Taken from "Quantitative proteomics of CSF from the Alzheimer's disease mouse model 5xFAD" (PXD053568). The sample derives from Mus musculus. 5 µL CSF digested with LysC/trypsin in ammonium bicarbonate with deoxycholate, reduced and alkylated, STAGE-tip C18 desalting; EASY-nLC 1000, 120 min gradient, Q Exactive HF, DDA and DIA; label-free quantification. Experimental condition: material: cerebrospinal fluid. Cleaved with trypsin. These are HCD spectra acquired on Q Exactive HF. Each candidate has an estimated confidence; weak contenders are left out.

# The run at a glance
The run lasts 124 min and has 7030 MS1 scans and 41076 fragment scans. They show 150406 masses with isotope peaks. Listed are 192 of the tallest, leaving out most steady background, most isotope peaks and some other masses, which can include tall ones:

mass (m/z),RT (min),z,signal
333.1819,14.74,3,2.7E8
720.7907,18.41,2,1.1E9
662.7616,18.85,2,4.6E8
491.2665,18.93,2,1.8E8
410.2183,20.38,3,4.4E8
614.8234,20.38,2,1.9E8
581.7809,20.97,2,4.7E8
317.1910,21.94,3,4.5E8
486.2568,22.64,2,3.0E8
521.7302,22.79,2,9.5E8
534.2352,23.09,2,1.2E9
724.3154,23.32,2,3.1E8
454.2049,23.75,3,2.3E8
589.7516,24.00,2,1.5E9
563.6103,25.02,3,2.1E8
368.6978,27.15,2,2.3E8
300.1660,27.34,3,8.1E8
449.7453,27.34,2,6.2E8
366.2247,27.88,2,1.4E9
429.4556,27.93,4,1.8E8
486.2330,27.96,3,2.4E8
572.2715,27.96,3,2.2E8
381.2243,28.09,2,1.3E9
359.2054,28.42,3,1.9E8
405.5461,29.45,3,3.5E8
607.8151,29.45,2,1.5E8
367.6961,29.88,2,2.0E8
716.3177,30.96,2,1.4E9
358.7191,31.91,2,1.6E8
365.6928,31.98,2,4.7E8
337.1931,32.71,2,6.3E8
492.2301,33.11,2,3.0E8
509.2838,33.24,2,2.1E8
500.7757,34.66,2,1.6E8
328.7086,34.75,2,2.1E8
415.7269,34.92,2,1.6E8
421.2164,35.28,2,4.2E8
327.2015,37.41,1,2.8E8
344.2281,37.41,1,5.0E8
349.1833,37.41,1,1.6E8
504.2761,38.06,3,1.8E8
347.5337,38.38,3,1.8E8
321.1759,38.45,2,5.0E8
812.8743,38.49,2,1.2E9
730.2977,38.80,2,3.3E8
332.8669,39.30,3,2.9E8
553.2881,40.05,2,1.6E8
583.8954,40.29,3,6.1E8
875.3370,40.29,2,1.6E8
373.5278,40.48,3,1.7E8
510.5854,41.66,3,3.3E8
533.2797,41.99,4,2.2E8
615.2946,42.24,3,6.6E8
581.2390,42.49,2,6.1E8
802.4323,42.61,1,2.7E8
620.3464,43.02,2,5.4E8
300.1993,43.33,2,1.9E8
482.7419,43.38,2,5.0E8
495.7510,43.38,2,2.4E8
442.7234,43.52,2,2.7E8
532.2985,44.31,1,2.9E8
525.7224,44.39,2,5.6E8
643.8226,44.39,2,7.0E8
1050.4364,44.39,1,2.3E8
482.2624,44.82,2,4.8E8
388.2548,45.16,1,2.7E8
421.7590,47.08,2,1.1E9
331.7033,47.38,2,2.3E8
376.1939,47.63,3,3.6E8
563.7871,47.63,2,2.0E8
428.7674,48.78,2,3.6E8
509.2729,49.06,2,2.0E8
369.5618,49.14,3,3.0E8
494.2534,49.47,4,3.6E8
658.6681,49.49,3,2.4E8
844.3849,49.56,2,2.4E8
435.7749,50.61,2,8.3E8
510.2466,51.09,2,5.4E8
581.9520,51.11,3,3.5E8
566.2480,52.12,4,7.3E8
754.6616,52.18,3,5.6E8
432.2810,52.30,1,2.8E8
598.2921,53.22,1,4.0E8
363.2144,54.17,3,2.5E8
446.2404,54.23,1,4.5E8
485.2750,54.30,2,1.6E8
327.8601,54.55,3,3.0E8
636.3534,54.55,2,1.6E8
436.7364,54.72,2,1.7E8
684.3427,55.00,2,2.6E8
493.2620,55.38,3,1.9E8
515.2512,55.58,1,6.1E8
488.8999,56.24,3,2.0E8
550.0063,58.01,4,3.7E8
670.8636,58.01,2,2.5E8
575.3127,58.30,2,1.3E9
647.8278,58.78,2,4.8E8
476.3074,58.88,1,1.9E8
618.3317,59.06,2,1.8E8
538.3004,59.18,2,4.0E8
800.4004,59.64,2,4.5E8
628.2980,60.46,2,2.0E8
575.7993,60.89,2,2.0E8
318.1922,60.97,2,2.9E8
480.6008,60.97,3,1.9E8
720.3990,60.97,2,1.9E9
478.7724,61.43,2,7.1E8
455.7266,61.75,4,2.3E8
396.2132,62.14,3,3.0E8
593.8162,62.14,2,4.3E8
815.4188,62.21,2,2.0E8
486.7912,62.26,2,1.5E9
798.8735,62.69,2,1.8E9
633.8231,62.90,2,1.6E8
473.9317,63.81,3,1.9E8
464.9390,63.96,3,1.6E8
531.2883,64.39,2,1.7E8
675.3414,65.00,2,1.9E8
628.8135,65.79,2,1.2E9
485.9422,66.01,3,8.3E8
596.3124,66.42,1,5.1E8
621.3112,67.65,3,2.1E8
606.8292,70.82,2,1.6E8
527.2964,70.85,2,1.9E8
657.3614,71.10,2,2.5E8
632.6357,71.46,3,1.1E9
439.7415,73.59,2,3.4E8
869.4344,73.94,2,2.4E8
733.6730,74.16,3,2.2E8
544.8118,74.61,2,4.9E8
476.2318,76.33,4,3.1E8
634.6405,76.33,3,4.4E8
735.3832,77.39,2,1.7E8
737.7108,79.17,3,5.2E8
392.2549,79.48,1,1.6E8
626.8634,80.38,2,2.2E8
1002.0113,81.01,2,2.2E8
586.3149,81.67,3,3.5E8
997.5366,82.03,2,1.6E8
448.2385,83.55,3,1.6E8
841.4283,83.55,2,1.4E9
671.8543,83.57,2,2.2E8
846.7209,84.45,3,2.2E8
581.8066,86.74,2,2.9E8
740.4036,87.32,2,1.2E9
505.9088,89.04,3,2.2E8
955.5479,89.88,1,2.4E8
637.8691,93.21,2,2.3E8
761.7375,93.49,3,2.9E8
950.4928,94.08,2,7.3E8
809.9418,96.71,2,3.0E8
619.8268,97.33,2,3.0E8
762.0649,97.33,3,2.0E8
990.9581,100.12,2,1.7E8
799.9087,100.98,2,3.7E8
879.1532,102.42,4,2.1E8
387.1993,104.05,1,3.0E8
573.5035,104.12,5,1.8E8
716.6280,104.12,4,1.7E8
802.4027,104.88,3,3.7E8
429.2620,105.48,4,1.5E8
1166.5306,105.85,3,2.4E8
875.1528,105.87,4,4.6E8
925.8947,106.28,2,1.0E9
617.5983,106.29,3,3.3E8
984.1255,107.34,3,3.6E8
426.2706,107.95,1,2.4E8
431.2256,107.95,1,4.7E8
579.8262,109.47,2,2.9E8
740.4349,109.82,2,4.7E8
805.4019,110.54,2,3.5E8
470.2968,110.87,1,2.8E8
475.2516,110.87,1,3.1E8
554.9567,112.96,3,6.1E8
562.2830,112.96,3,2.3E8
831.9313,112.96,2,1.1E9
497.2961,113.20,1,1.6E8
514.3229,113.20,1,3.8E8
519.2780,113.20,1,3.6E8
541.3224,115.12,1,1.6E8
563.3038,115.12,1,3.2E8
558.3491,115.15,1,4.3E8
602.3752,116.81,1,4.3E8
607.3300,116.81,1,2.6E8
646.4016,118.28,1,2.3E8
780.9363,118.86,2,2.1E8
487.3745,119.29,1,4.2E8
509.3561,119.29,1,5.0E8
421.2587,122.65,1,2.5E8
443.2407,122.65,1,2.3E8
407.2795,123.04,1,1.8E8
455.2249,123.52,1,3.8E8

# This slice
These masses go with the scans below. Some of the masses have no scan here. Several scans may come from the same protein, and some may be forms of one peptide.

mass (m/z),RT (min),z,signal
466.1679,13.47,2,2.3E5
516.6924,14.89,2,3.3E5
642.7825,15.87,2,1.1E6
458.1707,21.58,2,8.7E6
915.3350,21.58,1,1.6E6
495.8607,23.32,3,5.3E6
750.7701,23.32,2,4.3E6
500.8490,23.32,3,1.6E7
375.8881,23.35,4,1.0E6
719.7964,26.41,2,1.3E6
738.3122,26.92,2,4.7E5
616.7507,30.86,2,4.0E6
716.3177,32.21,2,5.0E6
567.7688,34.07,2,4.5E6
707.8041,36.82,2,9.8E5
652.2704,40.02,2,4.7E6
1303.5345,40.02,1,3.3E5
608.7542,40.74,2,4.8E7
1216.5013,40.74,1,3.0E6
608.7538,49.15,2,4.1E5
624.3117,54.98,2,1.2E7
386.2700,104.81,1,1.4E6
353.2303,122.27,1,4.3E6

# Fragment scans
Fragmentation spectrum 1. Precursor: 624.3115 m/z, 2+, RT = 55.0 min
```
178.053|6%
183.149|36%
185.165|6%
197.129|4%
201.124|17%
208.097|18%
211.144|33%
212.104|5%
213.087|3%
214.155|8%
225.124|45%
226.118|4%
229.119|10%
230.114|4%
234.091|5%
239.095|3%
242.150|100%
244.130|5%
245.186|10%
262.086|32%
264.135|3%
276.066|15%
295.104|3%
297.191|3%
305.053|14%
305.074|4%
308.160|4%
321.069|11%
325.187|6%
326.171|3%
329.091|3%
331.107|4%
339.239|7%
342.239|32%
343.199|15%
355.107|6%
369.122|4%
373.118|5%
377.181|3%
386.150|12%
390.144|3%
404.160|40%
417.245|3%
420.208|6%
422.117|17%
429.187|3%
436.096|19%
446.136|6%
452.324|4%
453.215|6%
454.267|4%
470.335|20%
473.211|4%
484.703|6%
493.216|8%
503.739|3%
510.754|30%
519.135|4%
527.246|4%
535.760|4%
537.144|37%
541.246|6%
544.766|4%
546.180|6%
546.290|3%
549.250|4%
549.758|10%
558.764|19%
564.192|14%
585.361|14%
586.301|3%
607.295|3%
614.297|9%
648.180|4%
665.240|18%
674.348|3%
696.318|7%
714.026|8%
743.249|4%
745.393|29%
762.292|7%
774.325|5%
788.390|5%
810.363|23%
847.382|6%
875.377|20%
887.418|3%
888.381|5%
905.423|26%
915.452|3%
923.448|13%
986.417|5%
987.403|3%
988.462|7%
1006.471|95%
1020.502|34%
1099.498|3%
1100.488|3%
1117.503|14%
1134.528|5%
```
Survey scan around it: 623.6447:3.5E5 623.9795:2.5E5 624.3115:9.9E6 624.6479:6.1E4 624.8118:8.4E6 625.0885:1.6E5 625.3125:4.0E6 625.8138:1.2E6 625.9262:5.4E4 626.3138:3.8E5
Suggested sequence: LQTC(cam)C(cam)DKPLL
Probability correct: 99%
Protein: Albumin (Alb, P07724)
Fragment assignments:
PL-CO internal: 183.149
PL internal: 211.144
QT-H2O internal: 212.104
a2: 214.155
b2-NH3: 225.124
QT internal: 230.114
TC(cam)-CO internal: 234.091
b2: 242.150
DK internal: 244.130
y2: 245.186
TC(cam) internal: 262.086
C(cam)D internal: 276.066
C(cam)C(cam) internal: 321.069
b3-H2O: 325.187
b3-NH3: 326.171
KPL internal: 339.239
y3: 342.239
b3: 343.199
QTC(cam) internal: 390.144
C(cam)DK internal: 404.160
TC(cam)C(cam) internal: 422.117
C(cam)C(cam)D internal: 436.096
y4-H2O: 452.324
y7^2: 453.215
DKPL internal: 454.267
y4: 470.335
b8-H2O^2: 493.216
y8^2: 503.739
TC(cam)C(cam)D internal: 537.144
b9-H2O^2: 549.758
b9^2: 558.764
C(cam)C(cam)DK internal: 564.192
y5: 585.361
y6: 745.393
y7-H2O: 887.418
y7: 905.423
b8-NH3: 986.417
y8-H2O: 988.462
y8: 1006.471
b9-NH3: 1099.498
y9-NH3: 1117.503
y9: 1134.528

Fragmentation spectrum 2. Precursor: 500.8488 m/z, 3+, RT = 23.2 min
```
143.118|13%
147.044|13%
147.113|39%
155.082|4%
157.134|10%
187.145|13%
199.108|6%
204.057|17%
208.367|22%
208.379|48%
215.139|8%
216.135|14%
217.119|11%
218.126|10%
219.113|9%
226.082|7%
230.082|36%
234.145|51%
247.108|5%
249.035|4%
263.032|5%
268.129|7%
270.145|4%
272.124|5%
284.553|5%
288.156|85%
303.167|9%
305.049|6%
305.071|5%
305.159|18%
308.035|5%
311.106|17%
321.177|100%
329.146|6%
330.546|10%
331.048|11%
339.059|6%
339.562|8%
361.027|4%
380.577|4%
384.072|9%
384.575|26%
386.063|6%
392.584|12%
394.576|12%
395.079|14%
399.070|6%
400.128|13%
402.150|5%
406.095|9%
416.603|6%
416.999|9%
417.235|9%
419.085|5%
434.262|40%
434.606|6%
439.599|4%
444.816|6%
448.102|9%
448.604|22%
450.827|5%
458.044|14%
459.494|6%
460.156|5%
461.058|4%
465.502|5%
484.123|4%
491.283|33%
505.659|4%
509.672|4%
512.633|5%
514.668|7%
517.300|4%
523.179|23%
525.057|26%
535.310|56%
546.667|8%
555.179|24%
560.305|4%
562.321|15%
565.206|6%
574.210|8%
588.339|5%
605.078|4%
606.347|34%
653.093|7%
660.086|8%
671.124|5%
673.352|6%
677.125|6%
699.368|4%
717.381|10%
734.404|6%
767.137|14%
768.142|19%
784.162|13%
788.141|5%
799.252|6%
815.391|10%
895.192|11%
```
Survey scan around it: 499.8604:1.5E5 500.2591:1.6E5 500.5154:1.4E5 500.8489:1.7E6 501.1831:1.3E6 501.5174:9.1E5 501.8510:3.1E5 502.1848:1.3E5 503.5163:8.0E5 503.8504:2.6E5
Suggested sequence: YM(ox)C(cam)ENQATISSK plus an iron(III) ion in place of three protons (+52.911 Da), site not determined
Probability correct: 90%
Protein: Albumin (Alb, P07724)
Fragment assignments:
y1: 147.113
y2-H2O: 216.135
y2-NH3: 217.119
y2: 234.145
b2-CH4SO: 247.108
ISS-H2O internal: 270.145
ISS internal: 288.156
y3-H2O: 303.167
b2: 311.106
y3: 321.177
y4-NH3: 417.235
y4: 434.262
y5-H2O: 517.300
y5: 535.310
y6-H2O: 588.339
y6: 606.347
b4: 653.093
y7-NH3: 717.381
y7: 734.404
b5: 767.137
b6: 895.192

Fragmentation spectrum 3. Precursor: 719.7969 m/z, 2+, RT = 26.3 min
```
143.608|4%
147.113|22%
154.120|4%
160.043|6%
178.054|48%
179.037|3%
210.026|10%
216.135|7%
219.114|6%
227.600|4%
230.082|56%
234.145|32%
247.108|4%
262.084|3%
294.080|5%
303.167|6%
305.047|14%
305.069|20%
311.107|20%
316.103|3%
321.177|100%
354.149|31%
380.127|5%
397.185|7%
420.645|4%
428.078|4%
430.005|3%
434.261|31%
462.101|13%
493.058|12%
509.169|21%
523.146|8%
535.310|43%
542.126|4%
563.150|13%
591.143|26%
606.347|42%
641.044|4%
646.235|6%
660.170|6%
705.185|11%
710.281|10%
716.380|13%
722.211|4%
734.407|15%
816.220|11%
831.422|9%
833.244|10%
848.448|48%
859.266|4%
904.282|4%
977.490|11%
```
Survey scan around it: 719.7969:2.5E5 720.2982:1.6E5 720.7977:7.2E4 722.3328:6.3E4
Relative to scan 2, the neutral mass is about 61.95 Da lighter. The peaks in common include scan 2's b2, y1, y2, y3, y4, y5, y6 and y7. Shifted by that mass: scan 2's b4 to 591.143, b5 to 705.185, b6 to 833.244.
Suggested sequence: YM(ox)C(triox)ENQATISSK
Probability correct: 90%
Protein: Albumin (Alb, P07724)
Fragment assignments:
y1: 147.113
y2-H2O: 216.135
y2: 234.145
b2-CH4SO: 247.108
y3-H2O: 303.167
b2: 311.107
y3: 321.177
M(ox)C(triox)E internal: 428.078
y4: 434.261
b3: 462.101
C(triox)ENQ internal: 523.146
y5: 535.310
M(ox)C(triox)EN internal: 542.126
a4: 563.150
b4: 591.143
y6: 606.347
b5: 705.185
y7: 734.407
b6-NH3: 816.220
y8-NH3: 831.422
b6: 833.244
y8: 848.448
b7: 904.282
y9: 977.490

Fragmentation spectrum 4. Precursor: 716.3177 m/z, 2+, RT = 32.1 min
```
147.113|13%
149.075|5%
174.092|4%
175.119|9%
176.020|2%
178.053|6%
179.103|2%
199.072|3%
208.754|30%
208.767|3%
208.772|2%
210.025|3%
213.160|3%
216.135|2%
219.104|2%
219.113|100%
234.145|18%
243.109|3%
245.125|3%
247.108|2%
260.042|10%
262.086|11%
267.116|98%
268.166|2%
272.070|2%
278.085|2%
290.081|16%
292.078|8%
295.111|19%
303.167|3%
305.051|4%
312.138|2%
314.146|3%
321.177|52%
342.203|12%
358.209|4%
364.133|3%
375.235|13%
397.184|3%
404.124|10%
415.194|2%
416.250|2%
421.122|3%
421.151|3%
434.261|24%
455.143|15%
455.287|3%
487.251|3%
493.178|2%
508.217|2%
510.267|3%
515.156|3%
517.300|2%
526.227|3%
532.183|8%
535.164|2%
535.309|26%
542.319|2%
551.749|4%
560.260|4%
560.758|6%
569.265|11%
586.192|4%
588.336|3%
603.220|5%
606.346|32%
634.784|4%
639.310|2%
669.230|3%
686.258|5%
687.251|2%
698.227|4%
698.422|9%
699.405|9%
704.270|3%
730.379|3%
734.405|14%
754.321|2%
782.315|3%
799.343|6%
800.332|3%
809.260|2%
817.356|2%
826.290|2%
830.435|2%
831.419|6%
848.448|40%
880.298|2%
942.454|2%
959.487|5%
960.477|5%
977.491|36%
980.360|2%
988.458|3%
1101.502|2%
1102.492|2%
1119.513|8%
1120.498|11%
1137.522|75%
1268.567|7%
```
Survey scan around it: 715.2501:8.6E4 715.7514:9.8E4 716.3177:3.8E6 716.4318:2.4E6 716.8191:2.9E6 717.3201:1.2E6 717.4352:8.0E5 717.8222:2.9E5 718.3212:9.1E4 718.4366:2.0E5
Relative to scan 3, this peptide measures about 6.96 Da lighter. Shared peaks include scan 3's y2, y3, y4, y5, y6, y7, y8 and y9. Moved by the same mass: that scan's b3 to 455.143, b5 to 698.227, b6 to 826.290.
Suggested sequence: YMC(cam)ENQATISSK
Probability correct: 99%
Protein: Albumin (Alb, P07724)
Fragment assignments:
y1: 147.113
y2-H2O: 216.135
y2: 234.145
NQ internal: 243.109
C(cam)E-CO internal: 262.086
a2: 267.116
C(cam)E-H2O internal: 272.070
C(cam)E internal: 290.081
MC(cam) internal: 292.078
b2: 295.111
y3-H2O: 303.167
NQA internal: 314.146
y3: 321.177
C(cam)EN internal: 404.124
NQAT internal: 415.194
y4-H2O: 416.250
MC(cam)E internal: 421.122
y4: 434.261
b3: 455.143
y5-H2O: 517.300
C(cam)ENQ internal: 532.183
MC(cam)EN internal: 535.164
y5: 535.309
y10-H2O^2: 560.260
y10^2: 569.265
y6-H2O: 588.336
y6: 606.346
y11^2: 634.784
b5: 698.227
y7: 734.405
b6-NH3: 809.260
b6: 826.290
y8-H2O: 830.435
y8-NH3: 831.419
y8: 848.448
b7-NH3: 880.298
y9-H2O: 959.487
y9: 977.491
b8-H2O: 980.360
y10-H2O: 1119.513
y10-NH3: 1120.498
y10: 1137.522
y11: 1268.567

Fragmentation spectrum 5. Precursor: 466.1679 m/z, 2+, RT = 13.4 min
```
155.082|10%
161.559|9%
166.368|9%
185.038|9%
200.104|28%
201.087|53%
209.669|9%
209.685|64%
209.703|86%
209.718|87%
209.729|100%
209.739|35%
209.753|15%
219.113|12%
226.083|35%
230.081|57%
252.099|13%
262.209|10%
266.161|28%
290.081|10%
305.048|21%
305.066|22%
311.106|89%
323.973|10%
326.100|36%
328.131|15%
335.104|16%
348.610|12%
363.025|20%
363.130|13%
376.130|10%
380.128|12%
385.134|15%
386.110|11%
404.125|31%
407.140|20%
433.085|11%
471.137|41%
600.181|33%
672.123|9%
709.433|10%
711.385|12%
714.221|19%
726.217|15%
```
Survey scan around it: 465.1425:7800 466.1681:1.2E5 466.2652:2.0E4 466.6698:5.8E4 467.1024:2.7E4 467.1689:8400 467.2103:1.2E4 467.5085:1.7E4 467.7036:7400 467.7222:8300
Suggested sequence: YM(ox)C(cam)ENQA
Probability correct: 95%
Protein: Albumin (Alb, P07724)
Fragment assignments:
y2-H2O: 200.104
y2-NH3: 201.087
b2: 311.106
b3-CH4SO: 407.140
b3: 471.137
b4: 600.181
b5: 714.221

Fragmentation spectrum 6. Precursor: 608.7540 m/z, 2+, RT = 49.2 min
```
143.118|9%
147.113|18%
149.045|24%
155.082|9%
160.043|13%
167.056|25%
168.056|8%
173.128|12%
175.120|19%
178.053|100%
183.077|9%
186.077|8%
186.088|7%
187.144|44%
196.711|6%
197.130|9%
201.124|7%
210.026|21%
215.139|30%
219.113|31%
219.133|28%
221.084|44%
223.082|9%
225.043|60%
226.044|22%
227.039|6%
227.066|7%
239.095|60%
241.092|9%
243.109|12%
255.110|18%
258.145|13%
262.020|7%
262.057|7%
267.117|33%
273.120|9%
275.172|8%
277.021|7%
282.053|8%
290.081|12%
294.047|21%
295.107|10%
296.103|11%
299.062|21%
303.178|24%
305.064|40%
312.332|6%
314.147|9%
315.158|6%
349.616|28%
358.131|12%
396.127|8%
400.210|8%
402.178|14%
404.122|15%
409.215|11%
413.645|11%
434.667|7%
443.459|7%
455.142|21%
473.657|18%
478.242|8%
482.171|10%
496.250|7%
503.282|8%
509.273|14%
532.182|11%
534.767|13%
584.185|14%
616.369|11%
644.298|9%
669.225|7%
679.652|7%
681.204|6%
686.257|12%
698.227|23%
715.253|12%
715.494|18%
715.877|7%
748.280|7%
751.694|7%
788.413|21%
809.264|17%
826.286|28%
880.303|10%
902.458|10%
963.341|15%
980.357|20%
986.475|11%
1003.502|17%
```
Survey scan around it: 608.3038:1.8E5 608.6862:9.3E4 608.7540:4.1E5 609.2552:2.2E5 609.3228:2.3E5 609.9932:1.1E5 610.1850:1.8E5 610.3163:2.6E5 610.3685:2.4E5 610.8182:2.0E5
Compared with scan 4, the neutral mass is about 215.13 Da lighter. Recurring here: that scan's b2, b3, b5 and b6. Shifted by that mass: scan 4's y4 to 219.133 (y2 here).
Suggested sequence: YMC(cam)ENQATIS
Probability correct: 85%
Protein: Albumin (Alb, P07724)
Fragment assignments:
y2-H2O: 201.124
y2: 219.133
a2: 267.117
b2: 295.107
b3: 455.142
b4: 584.185
b5-NH3: 681.204
b5: 698.227
b6-NH3: 809.264
b6: 826.286
b7-NH3: 880.303
b8-H2O: 980.357

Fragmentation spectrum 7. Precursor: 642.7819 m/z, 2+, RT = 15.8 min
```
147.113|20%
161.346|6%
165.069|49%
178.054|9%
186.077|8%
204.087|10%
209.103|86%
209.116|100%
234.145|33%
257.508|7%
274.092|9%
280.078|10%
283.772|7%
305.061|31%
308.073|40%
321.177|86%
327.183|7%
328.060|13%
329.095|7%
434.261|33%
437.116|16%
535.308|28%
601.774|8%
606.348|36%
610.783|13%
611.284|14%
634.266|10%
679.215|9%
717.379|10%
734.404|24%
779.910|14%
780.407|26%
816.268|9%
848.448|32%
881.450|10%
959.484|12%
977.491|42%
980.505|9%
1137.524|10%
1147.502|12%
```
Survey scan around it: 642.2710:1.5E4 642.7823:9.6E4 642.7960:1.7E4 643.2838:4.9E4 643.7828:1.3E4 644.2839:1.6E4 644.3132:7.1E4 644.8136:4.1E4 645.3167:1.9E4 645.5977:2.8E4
Compared with scan 4, the neutral mass is about 147.07 Da lighter. Shared peaks include that scan's y3, y4, y5, y6, y7, y8, y9 and y10. Moved by the same mass: that scan's b3 to 308.073 (b2 here), b6 to 679.215 (b5 here).
Suggested sequence: M(ox)C(cam)ENQATISSK
Probability correct: 99%
Protein: Albumin (Alb, P07724)
Fragment assignments:
y1: 147.113
y2: 234.145
a2: 280.078
b2: 308.073
y3: 321.177
y4: 434.261
b3: 437.116
y5: 535.308
y6: 606.348
precursor-CH4SO^2: 610.783
precursor-CH4SO^2 iso1: 611.284
precursor-NH3^2: 634.266
b5: 679.215
y7-NH3: 717.379
y7: 734.404
y8: 848.448
y9-H2O: 959.484
y9: 977.491
y10: 1137.524

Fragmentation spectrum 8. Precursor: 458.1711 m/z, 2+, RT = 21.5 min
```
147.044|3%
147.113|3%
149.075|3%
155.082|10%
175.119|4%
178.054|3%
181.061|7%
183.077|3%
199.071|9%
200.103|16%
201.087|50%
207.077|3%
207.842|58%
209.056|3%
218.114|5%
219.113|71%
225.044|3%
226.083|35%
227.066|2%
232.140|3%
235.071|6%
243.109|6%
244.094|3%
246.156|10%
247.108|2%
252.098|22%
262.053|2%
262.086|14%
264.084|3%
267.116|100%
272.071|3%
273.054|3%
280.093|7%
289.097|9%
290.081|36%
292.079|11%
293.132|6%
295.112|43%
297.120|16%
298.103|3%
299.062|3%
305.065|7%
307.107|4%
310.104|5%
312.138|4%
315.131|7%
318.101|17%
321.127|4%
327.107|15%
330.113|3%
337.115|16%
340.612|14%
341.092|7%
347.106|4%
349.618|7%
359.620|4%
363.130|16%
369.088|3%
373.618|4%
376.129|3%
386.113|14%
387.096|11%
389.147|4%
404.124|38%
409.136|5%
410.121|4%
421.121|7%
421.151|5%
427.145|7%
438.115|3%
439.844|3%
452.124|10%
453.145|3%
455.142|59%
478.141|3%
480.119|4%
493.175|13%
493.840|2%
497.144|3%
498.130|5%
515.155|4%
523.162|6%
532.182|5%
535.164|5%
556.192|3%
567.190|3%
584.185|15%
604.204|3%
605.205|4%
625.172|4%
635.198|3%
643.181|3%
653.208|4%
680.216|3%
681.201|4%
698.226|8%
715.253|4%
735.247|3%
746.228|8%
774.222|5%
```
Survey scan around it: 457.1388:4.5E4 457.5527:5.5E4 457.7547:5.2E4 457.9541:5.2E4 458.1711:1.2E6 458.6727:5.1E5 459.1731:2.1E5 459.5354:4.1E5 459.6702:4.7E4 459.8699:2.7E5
Against scan 5, this peptide measures about 15.99 Da lighter. Shifted by that mass: that scan's b2 to 295.112, b3 to 455.142, b4 to 584.185, b5 to 698.226.
Suggested sequence: YMC(cam)ENQA
Probability correct: 85%
Protein: Albumin (Alb, P07724)
Fragment assignments:
y2-H2O: 200.103
y2-NH3: 201.087
y2: 218.114
a2: 267.116
b2: 295.112
y3-NH3: 315.131
C(cam)EN-H2O internal: 386.113
C(cam)EN internal: 404.124
MC(cam)E internal: 421.121
a3: 427.145
b3: 455.142
C(cam)ENQ internal: 532.182
MC(cam)EN internal: 535.164
a4: 556.192
b4: 584.185
y5-NH3: 604.204
b5-H2O: 680.216
b5-NH3: 681.201
b5: 698.226
y6-NH3: 735.247

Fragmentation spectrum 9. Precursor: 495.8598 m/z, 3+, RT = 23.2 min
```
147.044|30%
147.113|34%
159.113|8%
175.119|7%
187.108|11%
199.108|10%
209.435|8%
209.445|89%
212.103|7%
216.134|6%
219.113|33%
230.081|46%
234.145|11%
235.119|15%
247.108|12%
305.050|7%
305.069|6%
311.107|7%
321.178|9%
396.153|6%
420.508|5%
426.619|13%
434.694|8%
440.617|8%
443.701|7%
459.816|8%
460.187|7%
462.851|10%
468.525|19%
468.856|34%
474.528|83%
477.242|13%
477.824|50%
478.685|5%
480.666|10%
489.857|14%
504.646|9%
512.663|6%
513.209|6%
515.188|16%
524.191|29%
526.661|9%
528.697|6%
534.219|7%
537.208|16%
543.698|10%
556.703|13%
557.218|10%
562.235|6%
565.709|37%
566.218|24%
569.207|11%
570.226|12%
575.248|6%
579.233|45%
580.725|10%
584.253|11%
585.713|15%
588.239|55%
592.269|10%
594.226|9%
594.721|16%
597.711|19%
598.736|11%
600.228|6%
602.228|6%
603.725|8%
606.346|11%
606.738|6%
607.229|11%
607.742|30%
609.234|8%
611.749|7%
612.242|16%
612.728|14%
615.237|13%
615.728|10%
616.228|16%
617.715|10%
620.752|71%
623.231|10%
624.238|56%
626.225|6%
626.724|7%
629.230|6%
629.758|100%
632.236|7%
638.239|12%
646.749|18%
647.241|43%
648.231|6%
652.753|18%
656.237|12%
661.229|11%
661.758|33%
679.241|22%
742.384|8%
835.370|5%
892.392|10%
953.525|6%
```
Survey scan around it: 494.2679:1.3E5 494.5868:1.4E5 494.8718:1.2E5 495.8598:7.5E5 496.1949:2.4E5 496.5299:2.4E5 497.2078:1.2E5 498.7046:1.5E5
Suggested sequence: YM(ox)C(cam)ENQATISSK and a calcium ion in place of two protons (+37.947 Da), position not fixed by the fragments
Probability correct: 35%
Protein: Albumin (Alb, P07724), if the peptide is right
Fragment assignments:
y1: 147.113
y2-H2O: 216.134
y2: 234.145
b2-CH4SO: 247.108
b2: 311.107
y3: 321.178
precursor-CH4SO^3: 474.528
precursor-H2O^3: 489.857
y10-H2O^2: 579.233
y10^2: 588.239
y6: 606.346
y11-CH4SO^2: 629.758
y11-H2O^2: 652.753
y11^2: 661.758

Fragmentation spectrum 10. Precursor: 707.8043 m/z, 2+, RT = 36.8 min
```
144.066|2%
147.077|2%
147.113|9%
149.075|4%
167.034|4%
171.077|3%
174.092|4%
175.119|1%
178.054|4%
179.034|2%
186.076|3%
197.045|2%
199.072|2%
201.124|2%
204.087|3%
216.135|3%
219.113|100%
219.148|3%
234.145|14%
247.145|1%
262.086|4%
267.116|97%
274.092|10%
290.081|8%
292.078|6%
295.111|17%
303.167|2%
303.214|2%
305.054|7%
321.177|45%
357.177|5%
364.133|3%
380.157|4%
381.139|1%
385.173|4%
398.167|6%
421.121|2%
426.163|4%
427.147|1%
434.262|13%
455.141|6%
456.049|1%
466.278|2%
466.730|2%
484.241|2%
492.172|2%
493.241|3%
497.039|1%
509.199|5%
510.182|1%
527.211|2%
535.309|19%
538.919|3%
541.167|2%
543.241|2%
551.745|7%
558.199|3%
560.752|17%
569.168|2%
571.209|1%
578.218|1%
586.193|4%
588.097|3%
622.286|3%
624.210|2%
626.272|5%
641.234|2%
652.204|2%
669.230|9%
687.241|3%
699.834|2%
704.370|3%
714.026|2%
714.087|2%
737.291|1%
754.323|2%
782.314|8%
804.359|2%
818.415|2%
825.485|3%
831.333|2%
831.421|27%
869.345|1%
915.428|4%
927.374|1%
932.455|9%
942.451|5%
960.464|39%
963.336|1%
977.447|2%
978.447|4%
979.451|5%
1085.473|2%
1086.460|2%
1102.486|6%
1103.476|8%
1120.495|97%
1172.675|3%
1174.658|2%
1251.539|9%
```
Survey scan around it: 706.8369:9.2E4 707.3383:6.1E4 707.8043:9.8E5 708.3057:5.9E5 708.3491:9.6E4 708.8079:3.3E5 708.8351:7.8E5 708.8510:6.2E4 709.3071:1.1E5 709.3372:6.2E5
Suggested sequence: YMC(cam)EN(-nh3)QATISSK
Probability correct: 45%
Also possible: YMC(cam)ENQ(-nh3)ATISSK - 25%
Localization is not certain.
Protein: Albumin (Alb, P07724), if the peptide is right
Fragment assignments (best match):
y1: 147.113
IS internal: 201.124
y2-H2O: 216.135
y2: 234.145
C(cam)E-CO internal: 262.086
a2: 267.116
C(cam)E internal: 290.081
MC(cam) internal: 292.078
b2: 295.111
y3-H2O: 303.167
y3: 321.177
N(-nh3)QAT internal: 398.167
MC(cam)E internal: 421.121
EN(-nh3)QA internal: 426.163
a3: 427.147
y4: 434.262
b3: 455.141
y5: 535.309
y10-H2O^2: 551.745
y10^2: 560.752
y11^2: 626.272
y8: 831.421
y9-H2O: 942.451
y9: 960.464
b8-H2O: 963.336
y10-H2O: 1102.486
y10-NH3: 1103.476
y10: 1120.495
y11: 1251.539

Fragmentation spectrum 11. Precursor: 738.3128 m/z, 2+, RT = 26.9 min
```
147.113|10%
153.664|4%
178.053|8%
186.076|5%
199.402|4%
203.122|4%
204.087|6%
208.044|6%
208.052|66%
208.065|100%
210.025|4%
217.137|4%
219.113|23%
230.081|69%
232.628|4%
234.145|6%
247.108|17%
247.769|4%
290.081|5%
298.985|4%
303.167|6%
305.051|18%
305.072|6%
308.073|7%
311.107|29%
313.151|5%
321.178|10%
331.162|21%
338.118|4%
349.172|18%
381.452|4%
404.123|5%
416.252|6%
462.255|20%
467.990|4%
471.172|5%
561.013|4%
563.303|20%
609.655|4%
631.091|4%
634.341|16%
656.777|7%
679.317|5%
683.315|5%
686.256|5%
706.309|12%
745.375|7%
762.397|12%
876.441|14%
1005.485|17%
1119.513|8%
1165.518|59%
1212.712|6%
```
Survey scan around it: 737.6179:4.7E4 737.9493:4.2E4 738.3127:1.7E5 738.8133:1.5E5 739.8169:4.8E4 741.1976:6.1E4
Compared with scan 2, this peptide measures about 24.91 Da lighter. Shared peaks include that scan's b2, y1 and y2.
Suggested sequence: YM(ox)C(cam)ENQATIS(fo)SK
Probability correct: 85%
Also possible: YM(ox)C(cam)ENQATISS(fo)K - 5%
Localization is not certain.
Protein: Albumin (Alb, P07724)
Fragment assignments (best match):
y1: 147.113
y2: 234.145
b2-CH4SO: 247.108
b2: 311.107
y3-H2O: 331.162
y3: 349.172
C(cam)EN internal: 404.123
y4: 462.255
y5: 563.303
y6: 634.341
y11^2: 656.777
precursor-CH4SO^2: 706.309
y7-NH3: 745.375
y7: 762.397
y8: 876.441
y9: 1005.485
y10: 1165.518

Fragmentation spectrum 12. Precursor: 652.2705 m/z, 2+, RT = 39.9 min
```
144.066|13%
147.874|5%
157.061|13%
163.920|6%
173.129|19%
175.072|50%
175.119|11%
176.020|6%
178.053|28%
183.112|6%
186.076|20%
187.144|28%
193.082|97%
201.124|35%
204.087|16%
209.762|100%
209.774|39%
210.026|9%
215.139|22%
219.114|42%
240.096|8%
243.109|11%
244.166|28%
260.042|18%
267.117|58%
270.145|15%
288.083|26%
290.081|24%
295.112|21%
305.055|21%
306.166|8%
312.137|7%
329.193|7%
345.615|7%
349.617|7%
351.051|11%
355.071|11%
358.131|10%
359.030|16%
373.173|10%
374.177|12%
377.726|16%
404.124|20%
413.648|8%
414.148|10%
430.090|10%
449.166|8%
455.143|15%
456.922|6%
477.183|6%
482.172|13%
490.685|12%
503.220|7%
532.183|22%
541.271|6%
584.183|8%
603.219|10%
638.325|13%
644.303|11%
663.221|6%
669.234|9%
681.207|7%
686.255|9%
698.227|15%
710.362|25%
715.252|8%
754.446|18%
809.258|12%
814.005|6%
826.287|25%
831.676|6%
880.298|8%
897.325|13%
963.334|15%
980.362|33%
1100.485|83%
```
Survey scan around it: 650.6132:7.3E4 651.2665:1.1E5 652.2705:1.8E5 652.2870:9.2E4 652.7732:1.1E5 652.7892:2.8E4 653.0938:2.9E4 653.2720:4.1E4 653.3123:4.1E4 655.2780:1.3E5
Relative to scan 6, this peptide measures about 87.03 Da heavier. The peaks in common include scan 6's b2, b3, b4, b5 and b6. Moved by the same mass: scan 6's y2 to 306.166 (y3 here).
Suggested sequence: YMC(cam)ENQATISS
Probability correct: 99%
Protein: Albumin (Alb, P07724)
Fragment assignments:
y2-H2O: 175.072
y2: 193.082
a2: 267.117
b2: 295.112
y3: 306.166
C(cam)EN internal: 404.124
b3: 455.143
C(cam)ENQ internal: 532.183
b4: 584.183
b5-NH3: 681.207
b5: 698.227
b6-NH3: 809.258
b6: 826.287
b7-NH3: 880.298
b7: 897.325
b8-H2O: 980.362

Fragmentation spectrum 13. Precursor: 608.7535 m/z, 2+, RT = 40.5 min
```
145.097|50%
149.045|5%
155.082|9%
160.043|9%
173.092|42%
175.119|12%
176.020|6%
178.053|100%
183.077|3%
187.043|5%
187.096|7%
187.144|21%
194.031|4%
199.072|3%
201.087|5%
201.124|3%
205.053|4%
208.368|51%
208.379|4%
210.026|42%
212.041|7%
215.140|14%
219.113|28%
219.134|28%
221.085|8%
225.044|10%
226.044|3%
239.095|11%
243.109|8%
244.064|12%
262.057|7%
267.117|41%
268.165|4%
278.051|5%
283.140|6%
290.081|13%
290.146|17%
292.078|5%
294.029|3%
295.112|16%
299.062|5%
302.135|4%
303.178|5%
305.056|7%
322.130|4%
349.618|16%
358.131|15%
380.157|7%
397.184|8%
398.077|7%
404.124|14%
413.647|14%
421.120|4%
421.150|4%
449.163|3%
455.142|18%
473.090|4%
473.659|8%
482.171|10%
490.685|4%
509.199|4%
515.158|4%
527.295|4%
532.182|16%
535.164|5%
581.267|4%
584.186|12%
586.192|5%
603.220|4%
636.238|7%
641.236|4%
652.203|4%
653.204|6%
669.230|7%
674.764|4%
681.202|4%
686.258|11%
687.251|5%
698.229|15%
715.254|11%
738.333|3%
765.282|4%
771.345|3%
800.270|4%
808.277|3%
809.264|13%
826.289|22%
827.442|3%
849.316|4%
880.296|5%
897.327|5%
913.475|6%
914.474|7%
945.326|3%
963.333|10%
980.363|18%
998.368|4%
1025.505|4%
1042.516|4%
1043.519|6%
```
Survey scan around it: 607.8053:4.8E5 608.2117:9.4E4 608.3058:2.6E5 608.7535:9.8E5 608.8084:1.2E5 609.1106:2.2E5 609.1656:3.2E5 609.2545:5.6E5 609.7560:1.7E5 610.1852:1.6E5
Same precursor as scan 6, but 9 min earlier. Recurring here: that scan's b2, b3, b4, b5, b6 and y2.
Suggested sequence: YMC(cam)ENQATIS
Probability correct: 99%
Protein: Albumin (Alb, P07724)
Fragment assignments:
y2-H2O: 201.124
y2: 219.134
a2: 267.117
b2: 295.112
b3: 455.142
b4: 584.186
b5-NH3: 681.202
b5: 698.229
b6-H2O: 808.277
b6-NH3: 809.264
b6: 826.289
b7-NH3: 880.296
b7: 897.327
b8-H2O: 980.363
b8: 998.368

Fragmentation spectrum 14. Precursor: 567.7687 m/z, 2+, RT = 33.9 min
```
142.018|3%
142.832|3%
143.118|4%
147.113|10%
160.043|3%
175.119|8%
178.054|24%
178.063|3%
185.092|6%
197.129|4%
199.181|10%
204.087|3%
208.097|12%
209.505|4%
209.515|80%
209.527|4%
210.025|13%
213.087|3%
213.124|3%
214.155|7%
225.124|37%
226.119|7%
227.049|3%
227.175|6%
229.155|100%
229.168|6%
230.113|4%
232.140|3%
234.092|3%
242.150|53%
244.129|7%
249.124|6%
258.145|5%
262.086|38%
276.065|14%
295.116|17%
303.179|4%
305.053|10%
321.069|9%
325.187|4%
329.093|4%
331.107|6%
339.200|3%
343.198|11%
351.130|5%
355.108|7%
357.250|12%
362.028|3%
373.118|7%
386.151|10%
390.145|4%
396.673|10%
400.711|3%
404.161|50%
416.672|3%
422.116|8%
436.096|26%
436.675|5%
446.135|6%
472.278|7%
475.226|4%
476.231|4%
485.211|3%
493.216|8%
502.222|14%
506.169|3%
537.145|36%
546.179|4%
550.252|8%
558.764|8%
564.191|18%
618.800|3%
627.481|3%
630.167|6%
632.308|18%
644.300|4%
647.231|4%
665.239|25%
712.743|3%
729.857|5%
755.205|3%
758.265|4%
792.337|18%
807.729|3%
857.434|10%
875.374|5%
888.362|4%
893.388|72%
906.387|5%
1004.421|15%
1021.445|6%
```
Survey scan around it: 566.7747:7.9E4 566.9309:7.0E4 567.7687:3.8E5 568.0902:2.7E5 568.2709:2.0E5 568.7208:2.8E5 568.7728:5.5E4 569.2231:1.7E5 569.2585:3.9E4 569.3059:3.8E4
Relative to scan 1, this peptide measures about 113.09 Da lighter. The peaks in common include scan 1's b2 and b3. Shifted by that mass, divided by the ion's charge: that scan's b9^2 to 502.222 (b8^2 here), y3 to 229.155 (y2 here), y4 to 357.250 (y3 here), y5 to 472.278 (y4 here), y6 to 632.308 (y5 here).
Suggested sequence: LQTC(cam)C(cam)DKPL
Probability correct: 99%
Protein: Albumin (Alb, P07724)
Fragment assignments:
a2: 214.155
b2-NH3: 225.124
y2: 229.155
b2: 242.150
b3-H2O: 325.187
b3: 343.198
y3: 357.250
QTC(cam) internal: 390.145
y6^2: 396.673
C(cam)DK internal: 404.161
TC(cam)C(cam) internal: 422.116
C(cam)C(cam)D internal: 436.096
y4: 472.278
b8-H2O^2: 493.216
b8^2: 502.222
TC(cam)C(cam)D internal: 537.145
precursor-H2O^2: 558.764
C(cam)C(cam)DK internal: 564.191
y5: 632.308
y6: 792.337
y7-H2O: 875.374
y7: 893.388
b7: 906.387
y8-NH3: 1004.421
y8: 1021.445

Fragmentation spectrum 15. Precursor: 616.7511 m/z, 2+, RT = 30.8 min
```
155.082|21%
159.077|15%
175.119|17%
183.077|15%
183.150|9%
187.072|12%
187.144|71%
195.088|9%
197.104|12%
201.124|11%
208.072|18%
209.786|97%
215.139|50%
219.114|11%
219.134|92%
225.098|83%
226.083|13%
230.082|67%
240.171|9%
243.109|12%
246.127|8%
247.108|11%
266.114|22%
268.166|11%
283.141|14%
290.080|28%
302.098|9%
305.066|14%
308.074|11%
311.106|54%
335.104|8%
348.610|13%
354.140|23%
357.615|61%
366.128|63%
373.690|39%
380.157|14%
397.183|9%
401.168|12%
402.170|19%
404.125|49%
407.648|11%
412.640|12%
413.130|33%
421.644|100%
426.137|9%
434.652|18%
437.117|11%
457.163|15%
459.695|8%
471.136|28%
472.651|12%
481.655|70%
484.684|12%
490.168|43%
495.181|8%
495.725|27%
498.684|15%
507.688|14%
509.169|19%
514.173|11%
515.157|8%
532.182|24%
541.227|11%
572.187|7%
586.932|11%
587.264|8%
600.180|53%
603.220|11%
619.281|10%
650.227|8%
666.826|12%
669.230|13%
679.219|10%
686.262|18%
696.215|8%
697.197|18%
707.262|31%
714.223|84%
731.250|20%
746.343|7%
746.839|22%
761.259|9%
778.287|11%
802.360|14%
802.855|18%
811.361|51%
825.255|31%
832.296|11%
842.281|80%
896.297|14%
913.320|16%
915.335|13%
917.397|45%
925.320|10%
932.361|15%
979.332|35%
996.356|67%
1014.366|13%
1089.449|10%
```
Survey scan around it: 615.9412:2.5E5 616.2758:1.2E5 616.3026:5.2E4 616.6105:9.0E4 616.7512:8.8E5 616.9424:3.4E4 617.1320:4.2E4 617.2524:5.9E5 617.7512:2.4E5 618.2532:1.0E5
Relative to scan 6, this peptide measures about 15.99 Da heavier. Shared peaks include that scan's y2. Moved by the same mass: scan 6's b2 to 311.106, b3 to 471.136, b4 to 600.180, b5 to 714.223, b6 to 842.281.
Suggested sequence: YM(ox)C(cam)ENQATIS
Probability correct: 99%
Protein: Albumin (Alb, P07724)
Fragment assignments:
y2-H2O: 201.124
y2: 219.134
b2-CH4SO: 247.108
b2: 311.106
C(cam)EN internal: 404.125
M(ox)C(cam)E internal: 437.117
b3: 471.136
C(cam)ENQ internal: 532.182
a4: 572.187
b4: 600.180
b5-CH4SO: 650.227
b5-H2O: 696.215
b5-NH3: 697.197
b5: 714.223
b6-CH4SO: 778.287
b6-NH3: 825.255
b6: 842.281
b7-NH3: 896.297
b7: 913.320
b8-H2O: 996.356
b8: 1014.366

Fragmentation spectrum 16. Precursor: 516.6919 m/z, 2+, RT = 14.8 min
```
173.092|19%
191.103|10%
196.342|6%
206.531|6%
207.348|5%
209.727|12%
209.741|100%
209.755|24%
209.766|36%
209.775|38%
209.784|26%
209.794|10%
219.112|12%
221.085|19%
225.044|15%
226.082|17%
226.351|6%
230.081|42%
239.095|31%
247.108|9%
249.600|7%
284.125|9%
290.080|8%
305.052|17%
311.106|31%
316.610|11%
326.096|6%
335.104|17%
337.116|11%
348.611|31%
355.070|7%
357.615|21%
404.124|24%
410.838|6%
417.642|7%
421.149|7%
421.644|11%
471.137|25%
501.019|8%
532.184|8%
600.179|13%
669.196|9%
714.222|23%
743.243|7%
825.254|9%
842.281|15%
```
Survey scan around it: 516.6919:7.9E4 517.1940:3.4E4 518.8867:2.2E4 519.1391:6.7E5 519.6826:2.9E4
Against scan 5, this peptide measures about 101.05 Da heavier. Shared peaks include that scan's b2, b3, b4 and b5.
Suggested sequence: YM(ox)C(cam)ENQAT
Probability correct: 99%
Protein: Albumin (Alb, P07724)
Fragment assignments:
y2-H2O: 173.092
y2: 191.103
b2-CH4SO: 247.108
b2: 311.106
b3: 471.137
b4: 600.179
b5: 714.222
b6-NH3: 825.254
b6: 842.281

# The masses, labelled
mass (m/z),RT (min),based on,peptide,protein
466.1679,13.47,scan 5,YM(ox)C(cam)ENQA,Alb
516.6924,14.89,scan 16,YM(ox)C(cam)ENQAT,Alb
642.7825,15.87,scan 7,M(ox)C(cam)ENQATISSK,Alb
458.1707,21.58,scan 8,YMC(cam)ENQA,Alb
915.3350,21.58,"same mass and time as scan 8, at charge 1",YMC(cam)ENQA,Alb
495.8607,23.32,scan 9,YM(ox)C(cam)ENQATISSK with a calcium ion in place of two protons (+37.947 Da) (unlocalised) (only a guess),"Alb, if the peptide is right"
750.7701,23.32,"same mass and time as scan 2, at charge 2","YM(ox)C(cam)ENQATISSK, carrying an iron(III) ion in place of three protons (+52.911 Da) at an undetermined site",Alb
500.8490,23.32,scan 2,YM(ox)C(cam)ENQATISSK + an iron(III) ion in place of three protons (+52.911 Da) (site open),Alb
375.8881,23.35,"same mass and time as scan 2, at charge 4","YM(ox)C(cam)ENQATISSK plus an iron(III) ion in place of three protons (+52.911 Da), site not determined",Alb
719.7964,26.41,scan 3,YM(ox)C(triox)ENQATISSK,Alb
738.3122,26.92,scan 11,YM(ox)C(cam)ENQATIS(fo)SK (site uncertain),Alb
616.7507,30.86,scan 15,YM(ox)C(cam)ENQATIS,Alb
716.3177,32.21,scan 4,YMC(cam)ENQATISSK,Alb
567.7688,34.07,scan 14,LQTC(cam)C(cam)DKPL,Alb
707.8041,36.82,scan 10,YMC(cam)EN(-nh3)QATISSK (only a guess),"Alb, if the peptide is right"
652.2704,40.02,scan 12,YMC(cam)ENQATISS,Alb
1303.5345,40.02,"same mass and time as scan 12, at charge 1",YMC(cam)ENQATISS,Alb
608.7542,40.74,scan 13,YMC(cam)ENQATIS,Alb
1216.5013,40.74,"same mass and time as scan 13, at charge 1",YMC(cam)ENQATIS,Alb
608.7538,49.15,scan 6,YMC(cam)ENQATIS,Alb
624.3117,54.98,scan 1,LQTC(cam)C(cam)DKPLL,Alb
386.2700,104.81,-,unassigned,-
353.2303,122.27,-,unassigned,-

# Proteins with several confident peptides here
- Scans 1, 2, 3, 4, 5, 6, 7, 8, 11, 12, 13, 14, 15 and 16: 8 peptides of Albumin (Alb, P07724). These scans cover residues 287-308 of its 608 residues. Scans 9 and 10 may belong here too.